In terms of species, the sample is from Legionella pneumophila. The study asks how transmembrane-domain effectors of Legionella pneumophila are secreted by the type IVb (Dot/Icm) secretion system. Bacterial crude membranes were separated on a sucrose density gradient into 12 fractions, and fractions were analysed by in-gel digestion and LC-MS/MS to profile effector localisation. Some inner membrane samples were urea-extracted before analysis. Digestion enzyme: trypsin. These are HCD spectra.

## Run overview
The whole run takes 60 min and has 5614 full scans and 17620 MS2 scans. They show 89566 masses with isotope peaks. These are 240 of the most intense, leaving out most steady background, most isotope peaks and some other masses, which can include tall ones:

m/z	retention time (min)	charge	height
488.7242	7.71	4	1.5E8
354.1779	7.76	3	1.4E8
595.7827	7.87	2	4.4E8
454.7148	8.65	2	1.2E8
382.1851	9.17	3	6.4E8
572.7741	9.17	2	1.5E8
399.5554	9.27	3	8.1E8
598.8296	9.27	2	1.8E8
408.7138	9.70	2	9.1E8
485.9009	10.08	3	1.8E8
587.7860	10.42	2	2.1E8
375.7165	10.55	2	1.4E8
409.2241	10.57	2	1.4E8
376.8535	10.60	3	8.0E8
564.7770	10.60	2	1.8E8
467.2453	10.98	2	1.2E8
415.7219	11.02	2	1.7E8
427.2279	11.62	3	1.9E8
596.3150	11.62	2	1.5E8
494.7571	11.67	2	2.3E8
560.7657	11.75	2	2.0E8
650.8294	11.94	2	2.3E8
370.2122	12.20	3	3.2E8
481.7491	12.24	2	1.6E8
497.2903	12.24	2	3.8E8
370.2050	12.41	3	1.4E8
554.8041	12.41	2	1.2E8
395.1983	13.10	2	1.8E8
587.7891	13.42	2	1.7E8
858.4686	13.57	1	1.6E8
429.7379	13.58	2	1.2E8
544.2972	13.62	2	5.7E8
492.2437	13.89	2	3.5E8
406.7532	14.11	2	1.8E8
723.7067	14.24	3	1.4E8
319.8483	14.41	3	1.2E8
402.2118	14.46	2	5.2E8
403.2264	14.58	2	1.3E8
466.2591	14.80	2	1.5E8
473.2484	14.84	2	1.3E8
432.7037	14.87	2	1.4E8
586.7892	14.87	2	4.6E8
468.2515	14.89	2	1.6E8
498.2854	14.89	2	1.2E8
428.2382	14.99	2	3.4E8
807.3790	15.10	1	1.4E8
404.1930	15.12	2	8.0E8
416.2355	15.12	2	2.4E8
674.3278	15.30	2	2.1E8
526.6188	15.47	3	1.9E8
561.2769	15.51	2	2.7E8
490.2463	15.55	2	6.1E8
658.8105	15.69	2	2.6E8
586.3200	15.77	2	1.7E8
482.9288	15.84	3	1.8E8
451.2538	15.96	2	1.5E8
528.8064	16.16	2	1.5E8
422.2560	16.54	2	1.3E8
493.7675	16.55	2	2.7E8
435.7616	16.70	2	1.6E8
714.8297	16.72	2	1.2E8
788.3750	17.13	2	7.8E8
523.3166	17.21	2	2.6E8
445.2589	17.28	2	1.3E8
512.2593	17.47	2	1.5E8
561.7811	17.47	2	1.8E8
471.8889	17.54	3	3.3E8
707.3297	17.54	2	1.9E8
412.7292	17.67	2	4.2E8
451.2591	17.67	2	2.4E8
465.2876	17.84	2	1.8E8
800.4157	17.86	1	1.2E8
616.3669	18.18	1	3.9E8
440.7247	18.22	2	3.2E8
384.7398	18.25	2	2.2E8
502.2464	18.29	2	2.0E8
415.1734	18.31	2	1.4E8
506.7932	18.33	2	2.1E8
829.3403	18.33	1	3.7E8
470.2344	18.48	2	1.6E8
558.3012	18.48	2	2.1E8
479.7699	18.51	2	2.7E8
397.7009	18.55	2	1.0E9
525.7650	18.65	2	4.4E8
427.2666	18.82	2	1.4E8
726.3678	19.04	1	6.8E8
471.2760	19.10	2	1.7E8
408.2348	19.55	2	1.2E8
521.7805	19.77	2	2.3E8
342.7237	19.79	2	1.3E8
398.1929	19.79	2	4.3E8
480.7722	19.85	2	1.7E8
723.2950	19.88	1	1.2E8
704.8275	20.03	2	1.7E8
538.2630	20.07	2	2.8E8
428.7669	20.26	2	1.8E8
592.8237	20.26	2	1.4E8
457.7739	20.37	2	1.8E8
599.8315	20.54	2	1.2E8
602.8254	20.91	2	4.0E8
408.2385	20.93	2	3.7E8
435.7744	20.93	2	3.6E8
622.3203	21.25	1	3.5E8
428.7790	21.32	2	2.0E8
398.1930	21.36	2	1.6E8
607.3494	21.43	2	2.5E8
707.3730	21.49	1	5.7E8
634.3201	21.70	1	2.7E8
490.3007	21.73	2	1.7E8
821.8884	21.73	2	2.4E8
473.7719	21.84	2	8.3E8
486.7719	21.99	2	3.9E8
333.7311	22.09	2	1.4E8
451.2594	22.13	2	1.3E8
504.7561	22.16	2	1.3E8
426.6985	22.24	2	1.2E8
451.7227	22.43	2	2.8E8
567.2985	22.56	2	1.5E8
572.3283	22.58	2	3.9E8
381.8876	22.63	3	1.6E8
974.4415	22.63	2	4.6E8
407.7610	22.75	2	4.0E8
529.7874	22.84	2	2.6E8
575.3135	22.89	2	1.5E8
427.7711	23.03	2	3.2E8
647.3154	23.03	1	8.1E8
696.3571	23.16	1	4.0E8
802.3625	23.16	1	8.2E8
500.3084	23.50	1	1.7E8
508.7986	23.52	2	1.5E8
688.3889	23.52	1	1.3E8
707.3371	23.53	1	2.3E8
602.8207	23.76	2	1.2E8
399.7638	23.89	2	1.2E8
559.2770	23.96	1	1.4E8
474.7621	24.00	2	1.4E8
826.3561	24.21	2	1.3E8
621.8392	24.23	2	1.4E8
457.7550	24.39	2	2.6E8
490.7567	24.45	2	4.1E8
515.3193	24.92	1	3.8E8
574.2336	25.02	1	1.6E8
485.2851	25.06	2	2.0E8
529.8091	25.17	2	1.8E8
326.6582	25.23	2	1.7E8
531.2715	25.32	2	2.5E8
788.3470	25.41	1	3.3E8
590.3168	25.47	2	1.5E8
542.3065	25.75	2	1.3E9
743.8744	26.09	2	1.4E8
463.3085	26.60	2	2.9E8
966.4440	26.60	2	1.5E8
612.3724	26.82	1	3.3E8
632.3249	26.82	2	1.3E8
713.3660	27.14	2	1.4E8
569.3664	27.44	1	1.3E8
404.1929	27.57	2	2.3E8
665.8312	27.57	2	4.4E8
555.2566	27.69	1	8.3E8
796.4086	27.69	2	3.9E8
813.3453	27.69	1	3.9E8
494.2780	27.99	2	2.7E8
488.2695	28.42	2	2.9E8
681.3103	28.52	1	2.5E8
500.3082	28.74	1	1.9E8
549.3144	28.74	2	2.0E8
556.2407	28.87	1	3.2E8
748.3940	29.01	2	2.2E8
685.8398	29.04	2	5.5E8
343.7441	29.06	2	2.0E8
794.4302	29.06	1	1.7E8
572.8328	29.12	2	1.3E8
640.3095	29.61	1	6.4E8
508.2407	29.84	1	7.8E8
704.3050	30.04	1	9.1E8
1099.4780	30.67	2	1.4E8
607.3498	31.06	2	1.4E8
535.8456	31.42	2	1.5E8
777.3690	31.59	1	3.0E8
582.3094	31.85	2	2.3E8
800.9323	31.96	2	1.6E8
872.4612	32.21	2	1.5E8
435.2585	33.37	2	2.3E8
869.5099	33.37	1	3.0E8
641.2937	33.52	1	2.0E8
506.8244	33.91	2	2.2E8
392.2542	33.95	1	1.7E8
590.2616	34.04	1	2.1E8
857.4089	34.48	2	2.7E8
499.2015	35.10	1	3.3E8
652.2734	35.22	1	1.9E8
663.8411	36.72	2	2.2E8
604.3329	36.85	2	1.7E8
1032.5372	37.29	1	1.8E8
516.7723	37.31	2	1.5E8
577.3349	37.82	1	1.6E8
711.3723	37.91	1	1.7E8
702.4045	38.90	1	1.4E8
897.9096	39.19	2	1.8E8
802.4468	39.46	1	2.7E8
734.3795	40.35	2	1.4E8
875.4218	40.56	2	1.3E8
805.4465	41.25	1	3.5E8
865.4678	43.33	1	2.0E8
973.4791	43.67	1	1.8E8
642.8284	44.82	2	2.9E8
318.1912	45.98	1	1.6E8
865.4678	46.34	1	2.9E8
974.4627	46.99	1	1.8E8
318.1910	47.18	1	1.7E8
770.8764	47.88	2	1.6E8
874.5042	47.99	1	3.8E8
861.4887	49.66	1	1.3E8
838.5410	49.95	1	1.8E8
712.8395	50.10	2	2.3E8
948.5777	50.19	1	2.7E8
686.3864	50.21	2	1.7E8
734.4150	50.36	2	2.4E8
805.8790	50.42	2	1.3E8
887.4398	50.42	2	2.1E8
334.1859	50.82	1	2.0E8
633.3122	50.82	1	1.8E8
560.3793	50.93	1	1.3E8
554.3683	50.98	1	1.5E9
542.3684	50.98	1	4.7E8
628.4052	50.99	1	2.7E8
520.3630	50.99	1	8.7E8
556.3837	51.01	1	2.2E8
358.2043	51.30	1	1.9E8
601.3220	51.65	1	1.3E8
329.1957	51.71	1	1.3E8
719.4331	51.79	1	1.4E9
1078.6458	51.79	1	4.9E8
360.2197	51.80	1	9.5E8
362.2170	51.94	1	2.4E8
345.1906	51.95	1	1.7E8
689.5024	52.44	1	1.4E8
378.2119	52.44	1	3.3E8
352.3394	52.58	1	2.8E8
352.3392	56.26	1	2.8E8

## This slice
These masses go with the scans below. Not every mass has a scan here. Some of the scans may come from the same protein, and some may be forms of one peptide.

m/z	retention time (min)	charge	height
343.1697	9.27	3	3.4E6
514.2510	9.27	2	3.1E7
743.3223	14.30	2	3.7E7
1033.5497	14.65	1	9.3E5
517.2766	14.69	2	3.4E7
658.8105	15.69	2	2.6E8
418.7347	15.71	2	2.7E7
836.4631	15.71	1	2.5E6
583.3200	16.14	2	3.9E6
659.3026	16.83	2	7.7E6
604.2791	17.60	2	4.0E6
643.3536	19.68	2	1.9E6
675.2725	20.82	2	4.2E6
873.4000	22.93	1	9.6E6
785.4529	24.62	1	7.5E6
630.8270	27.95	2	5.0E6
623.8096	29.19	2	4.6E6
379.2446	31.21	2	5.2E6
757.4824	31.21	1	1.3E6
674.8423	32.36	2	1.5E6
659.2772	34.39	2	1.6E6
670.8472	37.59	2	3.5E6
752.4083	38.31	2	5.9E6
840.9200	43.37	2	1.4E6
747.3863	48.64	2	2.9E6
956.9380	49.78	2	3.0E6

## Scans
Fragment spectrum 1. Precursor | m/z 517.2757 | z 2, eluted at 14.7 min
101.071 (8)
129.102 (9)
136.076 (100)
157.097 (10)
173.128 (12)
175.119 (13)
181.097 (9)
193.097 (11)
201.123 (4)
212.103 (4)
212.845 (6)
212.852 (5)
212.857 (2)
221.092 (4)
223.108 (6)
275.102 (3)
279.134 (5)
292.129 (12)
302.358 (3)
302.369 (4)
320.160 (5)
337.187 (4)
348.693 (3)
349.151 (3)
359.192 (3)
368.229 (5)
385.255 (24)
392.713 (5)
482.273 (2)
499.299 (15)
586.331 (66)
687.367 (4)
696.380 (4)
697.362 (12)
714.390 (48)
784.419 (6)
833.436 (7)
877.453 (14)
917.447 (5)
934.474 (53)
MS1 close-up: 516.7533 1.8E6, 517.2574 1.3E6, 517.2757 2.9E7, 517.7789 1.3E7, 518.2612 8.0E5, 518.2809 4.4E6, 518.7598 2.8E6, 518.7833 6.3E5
Assignment: VGYQSNPIR [99%]
Peak identities: y1 at 175.119; y3 at 385.255; y4 at 499.299; y5 at 586.331; y6 at 714.390; y7 at 877.453; y8 at 934.474; b2 at 157.097; b3 at 320.160; y3-NH3 at 368.229; y4-NH3 at 482.273; y6-H2O at 696.380; y6-NH3 at 697.362; y6-H2O++ at 348.693; y8-NH3 at 917.447; a2 at 129.102; internal GY-CO at 193.097; internal NP at 212.103; internal GY at 221.092; internal YQ at 292.129; internal GYQ at 349.151; immonium Q at 101.071; immonium Y at 136.076

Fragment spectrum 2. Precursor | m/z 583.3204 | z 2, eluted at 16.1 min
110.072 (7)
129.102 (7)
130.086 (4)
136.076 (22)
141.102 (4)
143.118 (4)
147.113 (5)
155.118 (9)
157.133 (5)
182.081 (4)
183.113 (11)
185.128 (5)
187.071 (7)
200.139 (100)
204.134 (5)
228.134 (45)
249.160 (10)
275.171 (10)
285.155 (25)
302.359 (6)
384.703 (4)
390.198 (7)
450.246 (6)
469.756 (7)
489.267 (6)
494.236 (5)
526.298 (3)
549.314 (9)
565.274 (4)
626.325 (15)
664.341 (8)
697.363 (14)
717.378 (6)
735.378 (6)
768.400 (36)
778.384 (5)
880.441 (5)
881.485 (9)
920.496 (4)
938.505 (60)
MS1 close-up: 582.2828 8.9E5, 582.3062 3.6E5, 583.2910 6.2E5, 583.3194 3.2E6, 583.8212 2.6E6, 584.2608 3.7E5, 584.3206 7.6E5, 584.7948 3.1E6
Assignment: NIGIAAHVDAGK [99%]
Peak identities: y1 at 147.113; y2 at 204.134; y3 at 275.171; y4 at 390.198; y5 at 489.267; y6 at 626.325; y7 at 697.363; y8 at 768.400; y8++ at 384.703; y9 at 881.485; y10 at 938.505; y10++ at 469.756; y11++ at 526.298; b2 at 228.134; b3 at 285.155; y1-H2O at 129.102; y1-NH3 at 130.086; y10-H2O at 920.496; a2 at 200.139; internal IA-CO at 157.133; internal IA at 185.128; internal DA at 187.071; immonium H at 110.072

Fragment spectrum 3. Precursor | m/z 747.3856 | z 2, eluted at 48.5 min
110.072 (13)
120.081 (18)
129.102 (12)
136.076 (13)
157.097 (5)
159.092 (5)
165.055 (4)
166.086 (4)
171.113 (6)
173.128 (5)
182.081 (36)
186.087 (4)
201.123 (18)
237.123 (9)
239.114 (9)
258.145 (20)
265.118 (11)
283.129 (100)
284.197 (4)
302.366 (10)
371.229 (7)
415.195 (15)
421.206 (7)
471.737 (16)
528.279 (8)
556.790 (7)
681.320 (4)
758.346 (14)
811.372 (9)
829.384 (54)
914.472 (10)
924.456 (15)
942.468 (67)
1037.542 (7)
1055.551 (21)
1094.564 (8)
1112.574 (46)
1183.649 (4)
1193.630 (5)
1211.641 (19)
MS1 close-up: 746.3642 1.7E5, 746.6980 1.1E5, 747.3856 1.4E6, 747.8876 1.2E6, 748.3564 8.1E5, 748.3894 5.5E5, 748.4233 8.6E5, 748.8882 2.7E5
Assignment: HTLSGFDALLGVTY [60%]; else HTLGSFDALLGVTY [40%]
Peak identities, assuming the first: y1 at 182.081; y2 at 283.129; b2 at 239.114; b7 at 758.346; b8 at 829.384; b8++ at 415.195; b9 at 942.468; b9++ at 471.737; b10 at 1055.551; b10++ at 528.279; b11 at 1112.574; b11++ at 556.790; b12 at 1211.641; y2-H2O at 265.118; y4-H2O at 421.206; b8-H2O at 811.372; b9-H2O at 924.456; b10-H2O at 1037.542; b11-H2O at 1094.564; b12-H2O at 1193.630; a9 at 914.472; a12 at 1183.649; internal GV-CO at 129.102; internal GV at 157.097; internal LG at 171.113; internal LS-CO at 173.128; internal LS at 201.123; internal LSG at 258.145; internal LLG at 284.197; internal LGVT at 371.229; immonium H at 110.072; immonium F at 120.081; immonium Y at 136.076

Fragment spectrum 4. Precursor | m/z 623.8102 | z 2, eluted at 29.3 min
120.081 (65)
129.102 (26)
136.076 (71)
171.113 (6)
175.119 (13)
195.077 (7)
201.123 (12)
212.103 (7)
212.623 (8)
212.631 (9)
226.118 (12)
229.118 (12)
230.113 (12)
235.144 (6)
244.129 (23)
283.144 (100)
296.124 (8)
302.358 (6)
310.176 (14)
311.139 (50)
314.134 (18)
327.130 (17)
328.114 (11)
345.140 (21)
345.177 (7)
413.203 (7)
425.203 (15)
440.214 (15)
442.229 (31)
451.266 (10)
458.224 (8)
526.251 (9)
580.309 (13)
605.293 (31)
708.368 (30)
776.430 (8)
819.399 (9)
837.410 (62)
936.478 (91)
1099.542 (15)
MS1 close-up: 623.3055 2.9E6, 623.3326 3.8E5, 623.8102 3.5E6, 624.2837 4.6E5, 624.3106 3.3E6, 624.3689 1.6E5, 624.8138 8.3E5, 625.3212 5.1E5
Assignment: FYVEQEYLR [99%]
Peak identities: y1 at 175.119; y3 at 451.266; y4 at 580.309; y5 at 708.368; y6 at 837.410; y7 at 936.478; y8 at 1099.542; b2 at 311.139; y6-H2O at 819.399; a2 at 283.144; internal VE-CO at 201.123; internal VE at 229.118; immonium F at 120.081; immonium Y at 136.076

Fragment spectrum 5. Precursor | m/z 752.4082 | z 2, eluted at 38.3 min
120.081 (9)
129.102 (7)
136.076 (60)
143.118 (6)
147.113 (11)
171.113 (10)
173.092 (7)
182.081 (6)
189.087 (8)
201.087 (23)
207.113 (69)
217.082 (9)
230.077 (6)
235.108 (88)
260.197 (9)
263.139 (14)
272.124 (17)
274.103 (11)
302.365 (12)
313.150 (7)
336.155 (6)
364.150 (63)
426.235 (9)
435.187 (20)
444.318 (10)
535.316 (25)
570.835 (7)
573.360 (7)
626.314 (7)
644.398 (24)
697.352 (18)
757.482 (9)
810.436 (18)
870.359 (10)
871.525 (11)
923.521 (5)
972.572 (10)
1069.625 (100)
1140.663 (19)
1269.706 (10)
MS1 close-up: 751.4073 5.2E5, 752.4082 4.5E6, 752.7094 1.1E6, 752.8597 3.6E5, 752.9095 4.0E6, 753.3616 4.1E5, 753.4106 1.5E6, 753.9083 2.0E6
Assignment: YAEAPTNIAEAIIK [99%]
Peak identities: y1 at 147.113; y2 at 260.197; y4 at 444.318; y5 at 573.360; y6 at 644.398; y7 at 757.482; y8 at 871.525; y9 at 972.572; y10 at 1069.625; y10++ at 535.316; y11 at 1140.663; y11++ at 570.835; y12 at 1269.706; b2 at 235.108; b3 at 364.150; b4 at 435.187; y1-H2O at 129.102; a2 at 207.113; a3 at 336.155; internal AE-CO at 173.092; internal AE at 201.087; internal AEA at 272.124; internal PTN at 313.150; internal PTNI at 426.235; internal PTNIAE at 626.314; immonium Y at 136.076

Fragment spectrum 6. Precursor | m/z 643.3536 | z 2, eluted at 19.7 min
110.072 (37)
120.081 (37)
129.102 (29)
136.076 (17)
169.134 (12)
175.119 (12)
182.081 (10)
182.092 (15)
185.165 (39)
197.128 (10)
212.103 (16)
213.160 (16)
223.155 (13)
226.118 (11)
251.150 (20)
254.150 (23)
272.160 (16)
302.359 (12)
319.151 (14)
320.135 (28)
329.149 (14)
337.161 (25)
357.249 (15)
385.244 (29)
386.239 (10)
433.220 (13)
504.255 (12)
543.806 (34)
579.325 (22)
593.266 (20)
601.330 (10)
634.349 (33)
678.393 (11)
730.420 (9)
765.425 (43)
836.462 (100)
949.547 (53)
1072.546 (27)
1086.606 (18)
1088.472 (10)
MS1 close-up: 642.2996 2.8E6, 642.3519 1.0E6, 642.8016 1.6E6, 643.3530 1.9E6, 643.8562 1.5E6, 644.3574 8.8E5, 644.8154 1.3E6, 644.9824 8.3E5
Assignment: QAHLASVGAIYR [99%]
Peak identities: y1 at 175.119; y5 at 579.325; y6 at 678.393; y7 at 765.425; y8 at 836.462; y9 at 949.547; y10 at 1086.606; y10++ at 543.806; b3 at 337.161; b2-H2O at 182.092; b3-H2O at 319.151; b3-NH3 at 320.135; b4-NH3 at 433.220; b5-NH3 at 504.255; prec-H2O++ at 634.349; internal HL-CO at 223.155; internal HL at 251.150; internal LAS-H2O at 254.150; internal LAS at 272.160; immonium H at 110.072; immonium Y at 136.076

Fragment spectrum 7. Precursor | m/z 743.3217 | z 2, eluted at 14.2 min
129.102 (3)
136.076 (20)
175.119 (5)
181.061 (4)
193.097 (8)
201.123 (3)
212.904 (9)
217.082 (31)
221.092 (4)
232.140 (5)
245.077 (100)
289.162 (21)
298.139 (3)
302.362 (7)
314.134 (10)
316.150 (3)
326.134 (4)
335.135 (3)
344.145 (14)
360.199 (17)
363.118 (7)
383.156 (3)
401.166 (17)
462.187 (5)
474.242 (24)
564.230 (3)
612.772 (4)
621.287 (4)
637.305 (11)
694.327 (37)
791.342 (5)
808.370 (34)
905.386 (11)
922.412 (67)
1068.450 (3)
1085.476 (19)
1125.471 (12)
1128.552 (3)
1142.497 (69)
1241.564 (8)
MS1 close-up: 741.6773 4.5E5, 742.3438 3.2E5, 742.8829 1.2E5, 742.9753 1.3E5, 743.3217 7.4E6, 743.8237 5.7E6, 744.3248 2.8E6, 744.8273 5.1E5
Assignment: DEVGYNNGYNAGGR [99%]
Peak identities: y1 at 175.119; y2 at 232.140; y3 at 289.162; y4 at 360.199; y5 at 474.242; y6 at 637.305; y7 at 694.327; y8 at 808.370; y9 at 922.412; y10 at 1085.476; y11 at 1142.497; y12 at 1241.564; y12++ at 621.287; b2 at 245.077; b3 at 344.145; b4 at 401.166; b5 at 564.230; y8-NH3 at 791.342; y9-NH3 at 905.386; y10-NH3 at 1068.450; y11-NH3 at 1125.471; y12-NH3++ at 612.772; b3-H2O at 326.134; b4-H2O at 383.156; a2 at 217.082; a3 at 316.150; internal GY-CO at 193.097; internal GY at 221.092; internal GYN at 335.135; immonium Y at 136.076

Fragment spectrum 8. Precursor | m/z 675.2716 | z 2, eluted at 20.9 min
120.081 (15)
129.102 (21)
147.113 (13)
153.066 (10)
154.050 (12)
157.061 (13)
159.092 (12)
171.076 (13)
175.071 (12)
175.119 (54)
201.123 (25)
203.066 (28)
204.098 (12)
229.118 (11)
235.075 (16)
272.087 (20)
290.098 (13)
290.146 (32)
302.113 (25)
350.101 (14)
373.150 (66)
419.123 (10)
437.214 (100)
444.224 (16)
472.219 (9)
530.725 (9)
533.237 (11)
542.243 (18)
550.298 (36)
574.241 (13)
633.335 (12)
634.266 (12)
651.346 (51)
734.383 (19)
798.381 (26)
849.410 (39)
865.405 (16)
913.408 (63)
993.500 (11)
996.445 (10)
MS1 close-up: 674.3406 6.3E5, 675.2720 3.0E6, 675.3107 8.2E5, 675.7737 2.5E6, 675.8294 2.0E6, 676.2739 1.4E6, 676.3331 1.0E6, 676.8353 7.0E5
Assignment: SDSM(ox)DM(ox)TIFDR [99%]
Peak identities: y1 at 175.119; y2 at 290.146; y3 at 437.214; y4 at 550.298; y5 at 651.346; y6 at 798.381; y7 at 913.408; y8++ at 530.725; y9++ at 574.241; b2 at 203.066; b3 at 290.098; y5-H2O at 633.335; y6-CH4SO at 734.383; y7-CH4SO at 849.410; y8-CH4SO at 996.445; y9-CH4SO++ at 542.243; b3-H2O at 272.087; b4-H2O at 419.123; a2 at 175.071; internal SM(ox) at 235.075; internal DSM(ox) at 350.101; immonium F at 120.081

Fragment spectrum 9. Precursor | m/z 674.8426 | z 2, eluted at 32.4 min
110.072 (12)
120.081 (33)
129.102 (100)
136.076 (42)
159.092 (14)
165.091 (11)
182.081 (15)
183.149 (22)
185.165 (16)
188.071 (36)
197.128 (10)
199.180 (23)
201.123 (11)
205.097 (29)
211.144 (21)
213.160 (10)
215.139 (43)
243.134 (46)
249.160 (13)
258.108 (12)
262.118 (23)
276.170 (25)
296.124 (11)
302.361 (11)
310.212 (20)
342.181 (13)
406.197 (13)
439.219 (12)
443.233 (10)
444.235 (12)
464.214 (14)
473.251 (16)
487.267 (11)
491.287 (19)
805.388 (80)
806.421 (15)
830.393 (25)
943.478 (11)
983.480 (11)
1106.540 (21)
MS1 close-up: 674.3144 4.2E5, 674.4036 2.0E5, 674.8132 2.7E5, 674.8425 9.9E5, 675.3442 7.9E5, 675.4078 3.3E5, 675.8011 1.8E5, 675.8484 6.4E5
Assignment: IEYIYEVYEK [60%]
Peak identities: y3 at 439.219; y6 at 830.393; y7 at 943.478; y8 at 1106.540; b2 at 243.134; b3 at 406.197; y1-H2O at 129.102; a2 at 215.139; immonium Y at 136.076

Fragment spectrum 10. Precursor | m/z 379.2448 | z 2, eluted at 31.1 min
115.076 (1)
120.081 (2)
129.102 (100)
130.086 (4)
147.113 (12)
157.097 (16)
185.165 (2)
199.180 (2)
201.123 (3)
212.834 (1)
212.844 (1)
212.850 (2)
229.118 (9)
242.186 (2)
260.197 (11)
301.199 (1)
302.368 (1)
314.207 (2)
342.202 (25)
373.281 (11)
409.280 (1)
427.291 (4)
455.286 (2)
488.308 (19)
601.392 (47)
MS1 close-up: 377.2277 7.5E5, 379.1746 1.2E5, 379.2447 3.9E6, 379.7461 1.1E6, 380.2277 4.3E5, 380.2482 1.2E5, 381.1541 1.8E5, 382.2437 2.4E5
Assignment: GVIDLIK [99%]
Peak identities: y1 at 147.113; y2 at 260.197; y3 at 373.281; y4 at 488.308; y5 at 601.392; y5++ at 301.199; b2 at 157.097; y1-NH3 at 130.086; a2 at 129.102; a3 at 242.186; internal ID-CO at 201.123; internal ID at 229.118; internal IDL at 342.202; internal IDLI at 455.286

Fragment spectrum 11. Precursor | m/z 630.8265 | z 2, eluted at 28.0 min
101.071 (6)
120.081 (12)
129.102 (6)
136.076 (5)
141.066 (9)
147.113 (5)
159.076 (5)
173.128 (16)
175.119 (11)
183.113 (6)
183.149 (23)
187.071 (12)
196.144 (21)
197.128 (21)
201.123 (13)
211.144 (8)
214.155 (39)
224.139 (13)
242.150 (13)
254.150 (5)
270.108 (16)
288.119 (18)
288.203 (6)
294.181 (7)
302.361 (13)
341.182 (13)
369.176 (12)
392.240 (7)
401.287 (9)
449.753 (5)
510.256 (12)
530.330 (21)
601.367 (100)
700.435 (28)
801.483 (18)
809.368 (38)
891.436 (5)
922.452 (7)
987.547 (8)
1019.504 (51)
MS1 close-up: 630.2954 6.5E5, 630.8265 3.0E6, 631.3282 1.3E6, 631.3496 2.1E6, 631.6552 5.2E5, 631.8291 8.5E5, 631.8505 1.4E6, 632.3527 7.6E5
Assignment: QLPIGAEEEFK [99%]
Peak identities: y1 at 147.113; y2 at 294.181; y7 at 809.368; y8 at 922.452; y9 at 1019.504; y9++ at 510.256; b2 at 242.150; y1-H2O at 129.102; b2-H2O at 224.139; a1 at 101.071; a2 at 214.155; immonium F at 120.081

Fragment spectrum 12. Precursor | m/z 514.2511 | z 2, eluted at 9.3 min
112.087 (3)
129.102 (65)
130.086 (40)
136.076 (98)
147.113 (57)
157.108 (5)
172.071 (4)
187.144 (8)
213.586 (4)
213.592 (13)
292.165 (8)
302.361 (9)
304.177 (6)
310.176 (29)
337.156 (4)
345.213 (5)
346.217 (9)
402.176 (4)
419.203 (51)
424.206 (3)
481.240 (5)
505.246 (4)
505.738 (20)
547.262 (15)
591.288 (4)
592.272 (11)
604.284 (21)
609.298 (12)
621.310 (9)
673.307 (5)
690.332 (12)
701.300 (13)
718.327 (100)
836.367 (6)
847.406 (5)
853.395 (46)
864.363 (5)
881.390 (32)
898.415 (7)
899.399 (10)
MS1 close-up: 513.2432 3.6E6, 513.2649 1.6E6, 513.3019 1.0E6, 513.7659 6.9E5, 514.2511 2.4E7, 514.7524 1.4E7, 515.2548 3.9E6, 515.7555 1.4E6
Assignment: RFDQGNYK [99%]
Peak identities: y1 at 147.113; y2 at 310.176; y4 at 481.240; y5 at 609.298; b2 at 304.177; b3 at 419.203; b4 at 547.262; b5 at 604.284; b6 at 718.327; b7 at 881.390; y1-H2O at 129.102; y1-NH3 at 130.086; y2-H2O at 292.165; y5-NH3 at 592.272; b3-NH3 at 402.176; b6-NH3 at 701.300; b7-NH3 at 864.363; a6 at 690.332; a7 at 853.395; prec-H2O++ at 505.246; prec-NH3++ at 505.738; internal GN at 172.071; immonium R-NH3 at 112.087; immonium Y at 136.076

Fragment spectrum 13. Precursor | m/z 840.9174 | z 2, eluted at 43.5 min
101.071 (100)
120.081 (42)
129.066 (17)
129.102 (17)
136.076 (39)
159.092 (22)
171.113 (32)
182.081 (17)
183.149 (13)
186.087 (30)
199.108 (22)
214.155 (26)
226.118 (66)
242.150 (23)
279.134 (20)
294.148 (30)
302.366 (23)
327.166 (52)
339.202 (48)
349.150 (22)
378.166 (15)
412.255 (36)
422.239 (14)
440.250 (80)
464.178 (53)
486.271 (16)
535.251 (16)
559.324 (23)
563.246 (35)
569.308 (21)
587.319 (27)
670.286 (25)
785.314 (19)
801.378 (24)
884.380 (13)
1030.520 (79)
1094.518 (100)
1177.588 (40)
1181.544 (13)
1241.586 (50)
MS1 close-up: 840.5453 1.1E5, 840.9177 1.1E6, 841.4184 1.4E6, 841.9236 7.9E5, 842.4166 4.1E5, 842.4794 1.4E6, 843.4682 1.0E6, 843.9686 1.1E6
Assignment: TPQIFPIVDNFDM(ox)K [99%]
Peak identities: y2 at 294.148; y5 at 670.286; y6 at 785.314; y7 at 884.380; y9 at 1094.518; y10 at 1241.586; b2 at 199.108; b3 at 327.166; b4 at 440.250; b5 at 587.319; y1-H2O at 129.102; y9-CH4SO at 1030.520; y10-CH4SO at 1177.588; b4-H2O at 422.239; b5-H2O at 569.308; a2 at 171.113; a4 at 412.255; a5 at 559.324; internal PQI at 339.202; internal PQIF at 486.271; immonium Q at 101.071; immonium F at 120.081

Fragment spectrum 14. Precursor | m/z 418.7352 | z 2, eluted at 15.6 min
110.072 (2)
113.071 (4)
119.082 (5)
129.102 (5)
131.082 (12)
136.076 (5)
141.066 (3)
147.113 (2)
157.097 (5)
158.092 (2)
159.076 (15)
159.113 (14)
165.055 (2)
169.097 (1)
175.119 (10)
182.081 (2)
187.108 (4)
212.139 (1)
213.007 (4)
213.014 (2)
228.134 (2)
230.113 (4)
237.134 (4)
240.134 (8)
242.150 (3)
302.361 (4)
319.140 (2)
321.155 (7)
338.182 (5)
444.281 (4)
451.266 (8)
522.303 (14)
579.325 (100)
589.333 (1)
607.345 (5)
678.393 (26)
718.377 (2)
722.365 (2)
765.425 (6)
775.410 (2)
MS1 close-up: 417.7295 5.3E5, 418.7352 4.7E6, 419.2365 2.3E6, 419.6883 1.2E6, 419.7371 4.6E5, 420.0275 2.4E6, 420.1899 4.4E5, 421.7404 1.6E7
Relative to scan 6, this peptide measures about 449.24 Da lighter. Recurring here: scan 6's y1, y5, y6 and y7.
Assignment: ASVGAIYR [99%]
Peak identities: y1 at 175.119; y2 at 338.182; y3 at 451.266; y4 at 522.303; y5 at 579.325; y6 at 678.393; y7 at 765.425; b2 at 159.076; y1-NH3 at 158.092; y2-NH3 at 321.155; b2-H2O at 141.066; b3-H2O at 240.134; a2 at 131.082; internal VG-CO at 129.102; internal VG at 157.097; internal SV-CO at 159.113; internal SV-H2O at 169.097; internal SV at 187.108; internal VGA at 228.134; internal GAI at 242.150; immonium Y at 136.076

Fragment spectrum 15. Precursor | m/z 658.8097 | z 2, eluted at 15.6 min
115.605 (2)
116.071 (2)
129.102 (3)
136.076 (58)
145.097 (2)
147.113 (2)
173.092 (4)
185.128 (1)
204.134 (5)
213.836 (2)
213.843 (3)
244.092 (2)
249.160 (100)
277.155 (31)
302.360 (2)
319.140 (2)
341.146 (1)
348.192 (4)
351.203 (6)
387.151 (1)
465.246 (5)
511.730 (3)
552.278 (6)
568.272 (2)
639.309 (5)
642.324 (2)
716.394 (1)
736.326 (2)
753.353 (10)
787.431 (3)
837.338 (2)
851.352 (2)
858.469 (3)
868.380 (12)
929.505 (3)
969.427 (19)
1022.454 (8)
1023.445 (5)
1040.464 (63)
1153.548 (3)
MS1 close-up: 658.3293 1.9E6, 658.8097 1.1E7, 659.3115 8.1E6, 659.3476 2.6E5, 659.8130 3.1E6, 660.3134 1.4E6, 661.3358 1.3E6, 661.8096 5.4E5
Assignment: YIATDNSSNFGK [50%]; else YLATDNSSNFGK [50%]
Peak identities, assuming the first: y1 at 147.113; y2 at 204.134; y3 at 351.203; y4 at 465.246; y5 at 552.278; y6 at 639.309; y7 at 753.353; y8 at 868.380; y9 at 969.427; y10 at 1040.464; y11 at 1153.548; b2 at 277.155; b3 at 348.192; y1-H2O at 129.102; y7-NH3 at 736.326; y8-NH3 at 851.352; y10-H2O at 1022.454; y10-NH3 at 1023.445; y10-H2O++ at 511.730; y11-H2O++ at 568.272; a2 at 249.160; internal AT-CO at 145.097; internal AT at 173.092; internal IA at 185.128; internal NFG at 319.140; immonium Y at 136.076

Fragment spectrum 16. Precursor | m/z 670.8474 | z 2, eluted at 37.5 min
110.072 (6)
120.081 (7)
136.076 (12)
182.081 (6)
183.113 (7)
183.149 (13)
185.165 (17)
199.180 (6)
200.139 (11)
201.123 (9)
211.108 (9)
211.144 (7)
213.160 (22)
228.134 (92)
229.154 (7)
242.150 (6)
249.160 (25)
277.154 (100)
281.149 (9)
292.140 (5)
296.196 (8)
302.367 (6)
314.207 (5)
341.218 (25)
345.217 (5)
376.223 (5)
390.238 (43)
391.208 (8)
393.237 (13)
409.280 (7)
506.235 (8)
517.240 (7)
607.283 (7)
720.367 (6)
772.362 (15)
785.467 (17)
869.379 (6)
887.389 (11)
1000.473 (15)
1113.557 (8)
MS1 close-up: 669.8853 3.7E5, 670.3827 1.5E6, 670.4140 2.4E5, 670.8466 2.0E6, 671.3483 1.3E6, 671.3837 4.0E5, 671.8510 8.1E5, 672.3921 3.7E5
Assignment: INIIDTPGHVDF [90%]
Peak identities: y4 at 517.240; y7 at 772.362; y8 at 887.389; y9 at 1000.473; y10 at 1113.557; b2 at 228.134; b3 at 341.218; y8-H2O at 869.379; b2-NH3 at 211.108; a2 at 200.139; internal PGH at 292.140; internal PGHV at 391.208; internal PGHVD at 506.235; immonium H at 110.072; immonium F at 120.081

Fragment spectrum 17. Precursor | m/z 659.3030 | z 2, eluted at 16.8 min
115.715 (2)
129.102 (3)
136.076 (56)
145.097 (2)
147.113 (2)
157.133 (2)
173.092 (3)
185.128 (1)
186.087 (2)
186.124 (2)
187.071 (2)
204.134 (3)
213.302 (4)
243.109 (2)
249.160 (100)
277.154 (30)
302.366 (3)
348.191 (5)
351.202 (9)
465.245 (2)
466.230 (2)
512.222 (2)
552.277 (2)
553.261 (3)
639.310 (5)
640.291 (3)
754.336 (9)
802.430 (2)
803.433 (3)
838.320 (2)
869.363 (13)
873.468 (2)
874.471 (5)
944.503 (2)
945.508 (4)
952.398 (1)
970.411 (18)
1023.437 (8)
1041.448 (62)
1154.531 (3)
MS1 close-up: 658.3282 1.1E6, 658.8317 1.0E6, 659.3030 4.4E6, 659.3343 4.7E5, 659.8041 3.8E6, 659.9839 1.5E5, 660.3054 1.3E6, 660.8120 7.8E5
Assignment: YIATDN(deam)SSNFGK [40%]; else YLATDN(deam)SSNFGK [40%]; else YIATDNSSN(deam)FGK [15%]
Peak identities, assuming the first: y1 at 147.113; y2 at 204.134; y3 at 351.202; y4 at 465.245; y5 at 552.277; y6 at 639.310; y7 at 754.336; y8 at 869.363; y9 at 970.411; y10 at 1041.448; y11 at 1154.531; b2 at 277.154; b3 at 348.191; y1-H2O at 129.102; y2-H2O at 186.124; y9-H2O at 952.398; y10-H2O at 1023.437; y10-H2O++ at 512.222; a2 at 249.160; internal AT-CO at 145.097; internal IA-CO at 157.133; internal AT at 173.092; internal IA at 185.128; immonium Y at 136.076

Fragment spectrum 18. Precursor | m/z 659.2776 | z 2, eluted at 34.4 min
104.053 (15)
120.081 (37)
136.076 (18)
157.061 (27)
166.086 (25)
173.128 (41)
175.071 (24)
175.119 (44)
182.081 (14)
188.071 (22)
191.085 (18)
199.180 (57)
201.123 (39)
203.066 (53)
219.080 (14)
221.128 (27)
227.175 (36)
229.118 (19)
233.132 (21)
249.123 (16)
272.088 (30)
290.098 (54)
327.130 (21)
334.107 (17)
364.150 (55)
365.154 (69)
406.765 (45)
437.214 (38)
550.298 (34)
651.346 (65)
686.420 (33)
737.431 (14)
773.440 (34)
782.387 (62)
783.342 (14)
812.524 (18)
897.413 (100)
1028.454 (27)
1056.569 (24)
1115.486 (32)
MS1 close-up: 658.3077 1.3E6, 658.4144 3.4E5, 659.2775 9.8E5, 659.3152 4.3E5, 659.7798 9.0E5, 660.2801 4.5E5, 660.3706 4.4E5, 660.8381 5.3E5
Compared with scan 8, this peptide measures about 31.99 Da lighter. The peaks in common include that scan's b2, b3, y1, y3, y4 and y5.
Assignment: SDSMDMTIFDR [99%]
Peak identities: y1 at 175.119; y3 at 437.214; y4 at 550.298; y5 at 651.346; y6 at 782.387; y7 at 897.413; y8 at 1028.454; y9 at 1115.486; b2 at 203.066; b3 at 290.098; b3-H2O at 272.088; a2 at 175.071; internal SM-CO at 191.085; internal SM at 219.080; internal DSM at 334.107; immonium M at 104.053; immonium F at 120.081

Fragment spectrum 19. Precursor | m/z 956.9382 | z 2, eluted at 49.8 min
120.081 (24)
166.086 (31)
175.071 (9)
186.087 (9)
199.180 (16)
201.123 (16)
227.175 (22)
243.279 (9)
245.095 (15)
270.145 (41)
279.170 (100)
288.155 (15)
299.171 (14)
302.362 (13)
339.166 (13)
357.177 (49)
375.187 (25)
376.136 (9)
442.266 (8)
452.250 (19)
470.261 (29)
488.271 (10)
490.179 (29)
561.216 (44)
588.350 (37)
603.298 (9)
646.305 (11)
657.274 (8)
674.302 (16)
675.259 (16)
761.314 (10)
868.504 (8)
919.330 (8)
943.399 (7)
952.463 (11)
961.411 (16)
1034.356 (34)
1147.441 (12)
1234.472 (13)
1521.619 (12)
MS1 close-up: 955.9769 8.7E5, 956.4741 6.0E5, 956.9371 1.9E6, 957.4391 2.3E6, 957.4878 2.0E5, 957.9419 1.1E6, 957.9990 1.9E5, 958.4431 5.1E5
Assignment: SSLSIDDENPMM(ox)NAILF [50%]; else SSLSIDDENPM(ox)MNAILF [45%]
Peak identities, assuming the first: y1 at 166.086; y2 at 279.170; y8 at 952.463; b2 at 175.071; b3 at 288.155; b4 at 375.187; b5 at 488.271; b6 at 603.298; b9 at 961.411; b14 at 1521.619; b3-H2O at 270.145; b4-H2O at 357.177; b5-H2O at 470.261; b9-H2O at 943.399; internal NA at 186.087; internal IL-CO at 199.180; internal SL at 201.123; internal IL at 227.175; internal NAI at 299.171; internal PMM(ox) at 376.136; internal NPMM(ox) at 490.179; internal PMM(ox)NA at 561.216; internal PMM(ox)NAI at 674.302; immonium F at 120.081

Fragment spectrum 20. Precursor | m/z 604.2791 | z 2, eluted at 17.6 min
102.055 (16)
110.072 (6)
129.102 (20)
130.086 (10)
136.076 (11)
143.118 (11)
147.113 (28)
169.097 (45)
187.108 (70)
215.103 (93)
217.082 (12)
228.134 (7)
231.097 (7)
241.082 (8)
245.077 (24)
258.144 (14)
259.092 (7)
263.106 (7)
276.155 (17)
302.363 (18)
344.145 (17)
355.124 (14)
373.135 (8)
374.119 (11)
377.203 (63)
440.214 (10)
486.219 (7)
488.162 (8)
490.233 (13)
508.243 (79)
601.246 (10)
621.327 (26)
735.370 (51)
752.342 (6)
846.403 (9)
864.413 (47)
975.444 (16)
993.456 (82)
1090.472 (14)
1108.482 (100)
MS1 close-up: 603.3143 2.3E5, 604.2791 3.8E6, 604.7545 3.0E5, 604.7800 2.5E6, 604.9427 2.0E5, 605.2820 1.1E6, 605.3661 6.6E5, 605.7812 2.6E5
Assignment: VDEENIMTEK [99%]
Peak identities: y1 at 147.113; y2 at 276.155; y3 at 377.203; y4 at 508.243; y5 at 621.327; y6 at 735.370; y7 at 864.413; y8 at 993.456; y9 at 1108.482; b2 at 215.103; b3 at 344.145; y1-H2O at 129.102; y1-NH3 at 130.086; y2-H2O at 258.144; y4-H2O at 490.233; y7-H2O at 846.403; y8-H2O at 975.444; y9-H2O at 1090.472; a2 at 187.108; internal DE-CO at 217.082; internal NI at 228.134; internal TE at 231.097; internal EE-H2O at 241.082; internal DE at 245.077; internal EE at 259.092; internal EEN-H2O at 355.124; internal EEN at 373.135; internal DEE at 374.119; internal EENI at 486.219; internal DEEN at 488.162; immonium E at 102.055

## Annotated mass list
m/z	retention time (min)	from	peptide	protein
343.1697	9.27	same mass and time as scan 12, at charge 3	RFDQGNYK	Opacity protein-like surface antigen (A0A378K2V1)
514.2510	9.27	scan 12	RFDQGNYK	Opacity protein-like surface antigen (A0A378K2V1)
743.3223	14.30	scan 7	DEVGYNNGYNAGGR	Opacity protein-like surface antigen (A0A378K2V1)
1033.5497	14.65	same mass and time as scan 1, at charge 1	VGYQSNPIR	Opacity protein-like surface antigen (A0A378K2V1)
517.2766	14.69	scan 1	VGYQSNPIR	Opacity protein-like surface antigen (A0A378K2V1)
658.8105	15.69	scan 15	YIATDNSSNFGK (I or L uncertain)	Opacity protein-like surface antigen (A0A378K2V1)
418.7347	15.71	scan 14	ASVGAIYR	Opacity protein-like surface antigen (A0A378K2V1)
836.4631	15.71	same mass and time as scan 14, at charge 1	ASVGAIYR	Opacity protein-like surface antigen (A0A378K2V1)
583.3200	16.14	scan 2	NIGIAAHVDAGK	fusA
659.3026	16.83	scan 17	YIATDN(deam)SSNFGK (site uncertain)	Opacity protein-like surface antigen (A0A378K2V1)
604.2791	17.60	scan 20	VDEENIMTEK	Lpg1803 family Dot/Icm T4SS effector (A0A133X5K9)
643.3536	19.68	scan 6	QAHLASVGAIYR	Opacity protein-like surface antigen (A0A378K2V1)
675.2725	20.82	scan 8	SDSM(ox)DM(ox)TIFDR	Lpg1803 family Dot/Icm T4SS effector (A0A133X5K9)
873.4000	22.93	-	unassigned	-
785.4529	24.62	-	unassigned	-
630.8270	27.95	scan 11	QLPIGAEEEFK	fusA
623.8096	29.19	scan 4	FYVEQEYLR	Lpg1803 family Dot/Icm T4SS effector (A0A133X5K9)
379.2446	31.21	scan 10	GVIDLIK	fusA
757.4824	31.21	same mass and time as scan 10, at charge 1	GVIDLIK	fusA
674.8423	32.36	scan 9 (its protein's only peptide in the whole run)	IEYIYEVYEK (uncertain)	DUF3592 domain-containing protein (A0AAN5PH72), if the peptide is right (rests on one peptide)
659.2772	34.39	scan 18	SDSMDMTIFDR	Lpg1803 family Dot/Icm T4SS effector (A0A133X5K9)
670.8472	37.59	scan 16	INIIDTPGHVDF	fusA
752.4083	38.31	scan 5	YAEAPTNIAEAIIK	fusA
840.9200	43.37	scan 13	TPQIFPIVDNFDM(ox)K	Uncharacterized protein (A0A2S6F2C0)
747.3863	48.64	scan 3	HTLSGFDALLGVTY (uncertain)	Uncharacterized protein (A0A2S6F2C0), if the peptide is right
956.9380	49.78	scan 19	SSLSIDDENPMM(ox)NAILF (site uncertain)	Uncharacterized protein (A0A2S6F2C0)

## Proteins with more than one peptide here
- Scans 1, 6, 7, 12, 14, 15 and 17: 6 peptides of Opacity protein-like surface antigen (JBJ86_09400, A0A378K2V1). These scans cover residues 50-72, 180-191 and 194-212 of its 212 residues.
- Scans 2, 5, 10, 11 and 16: 5 peptides of Elongation factor G (fusA, Q5ZYP6). These scans cover residues 10-21, 82-93, 168-185 and 679-692 of its 694 residues.
- Scans 4, 8, 18 and 20: 3 peptides of Lpg1803 family Dot/Icm T4SS effector (JBJ86_07930, A0A133X5K9). These scans cover residues 65-75, 82-90 and 257-266 of its 311 residues.
- Scans 13 and 19: 2 peptides of Uncharacterized protein (C3928_05970, A0A2S6F2C0). These scans cover residues 159-172 and 221-237 of its 243 residues. Scan 3 may belong here too.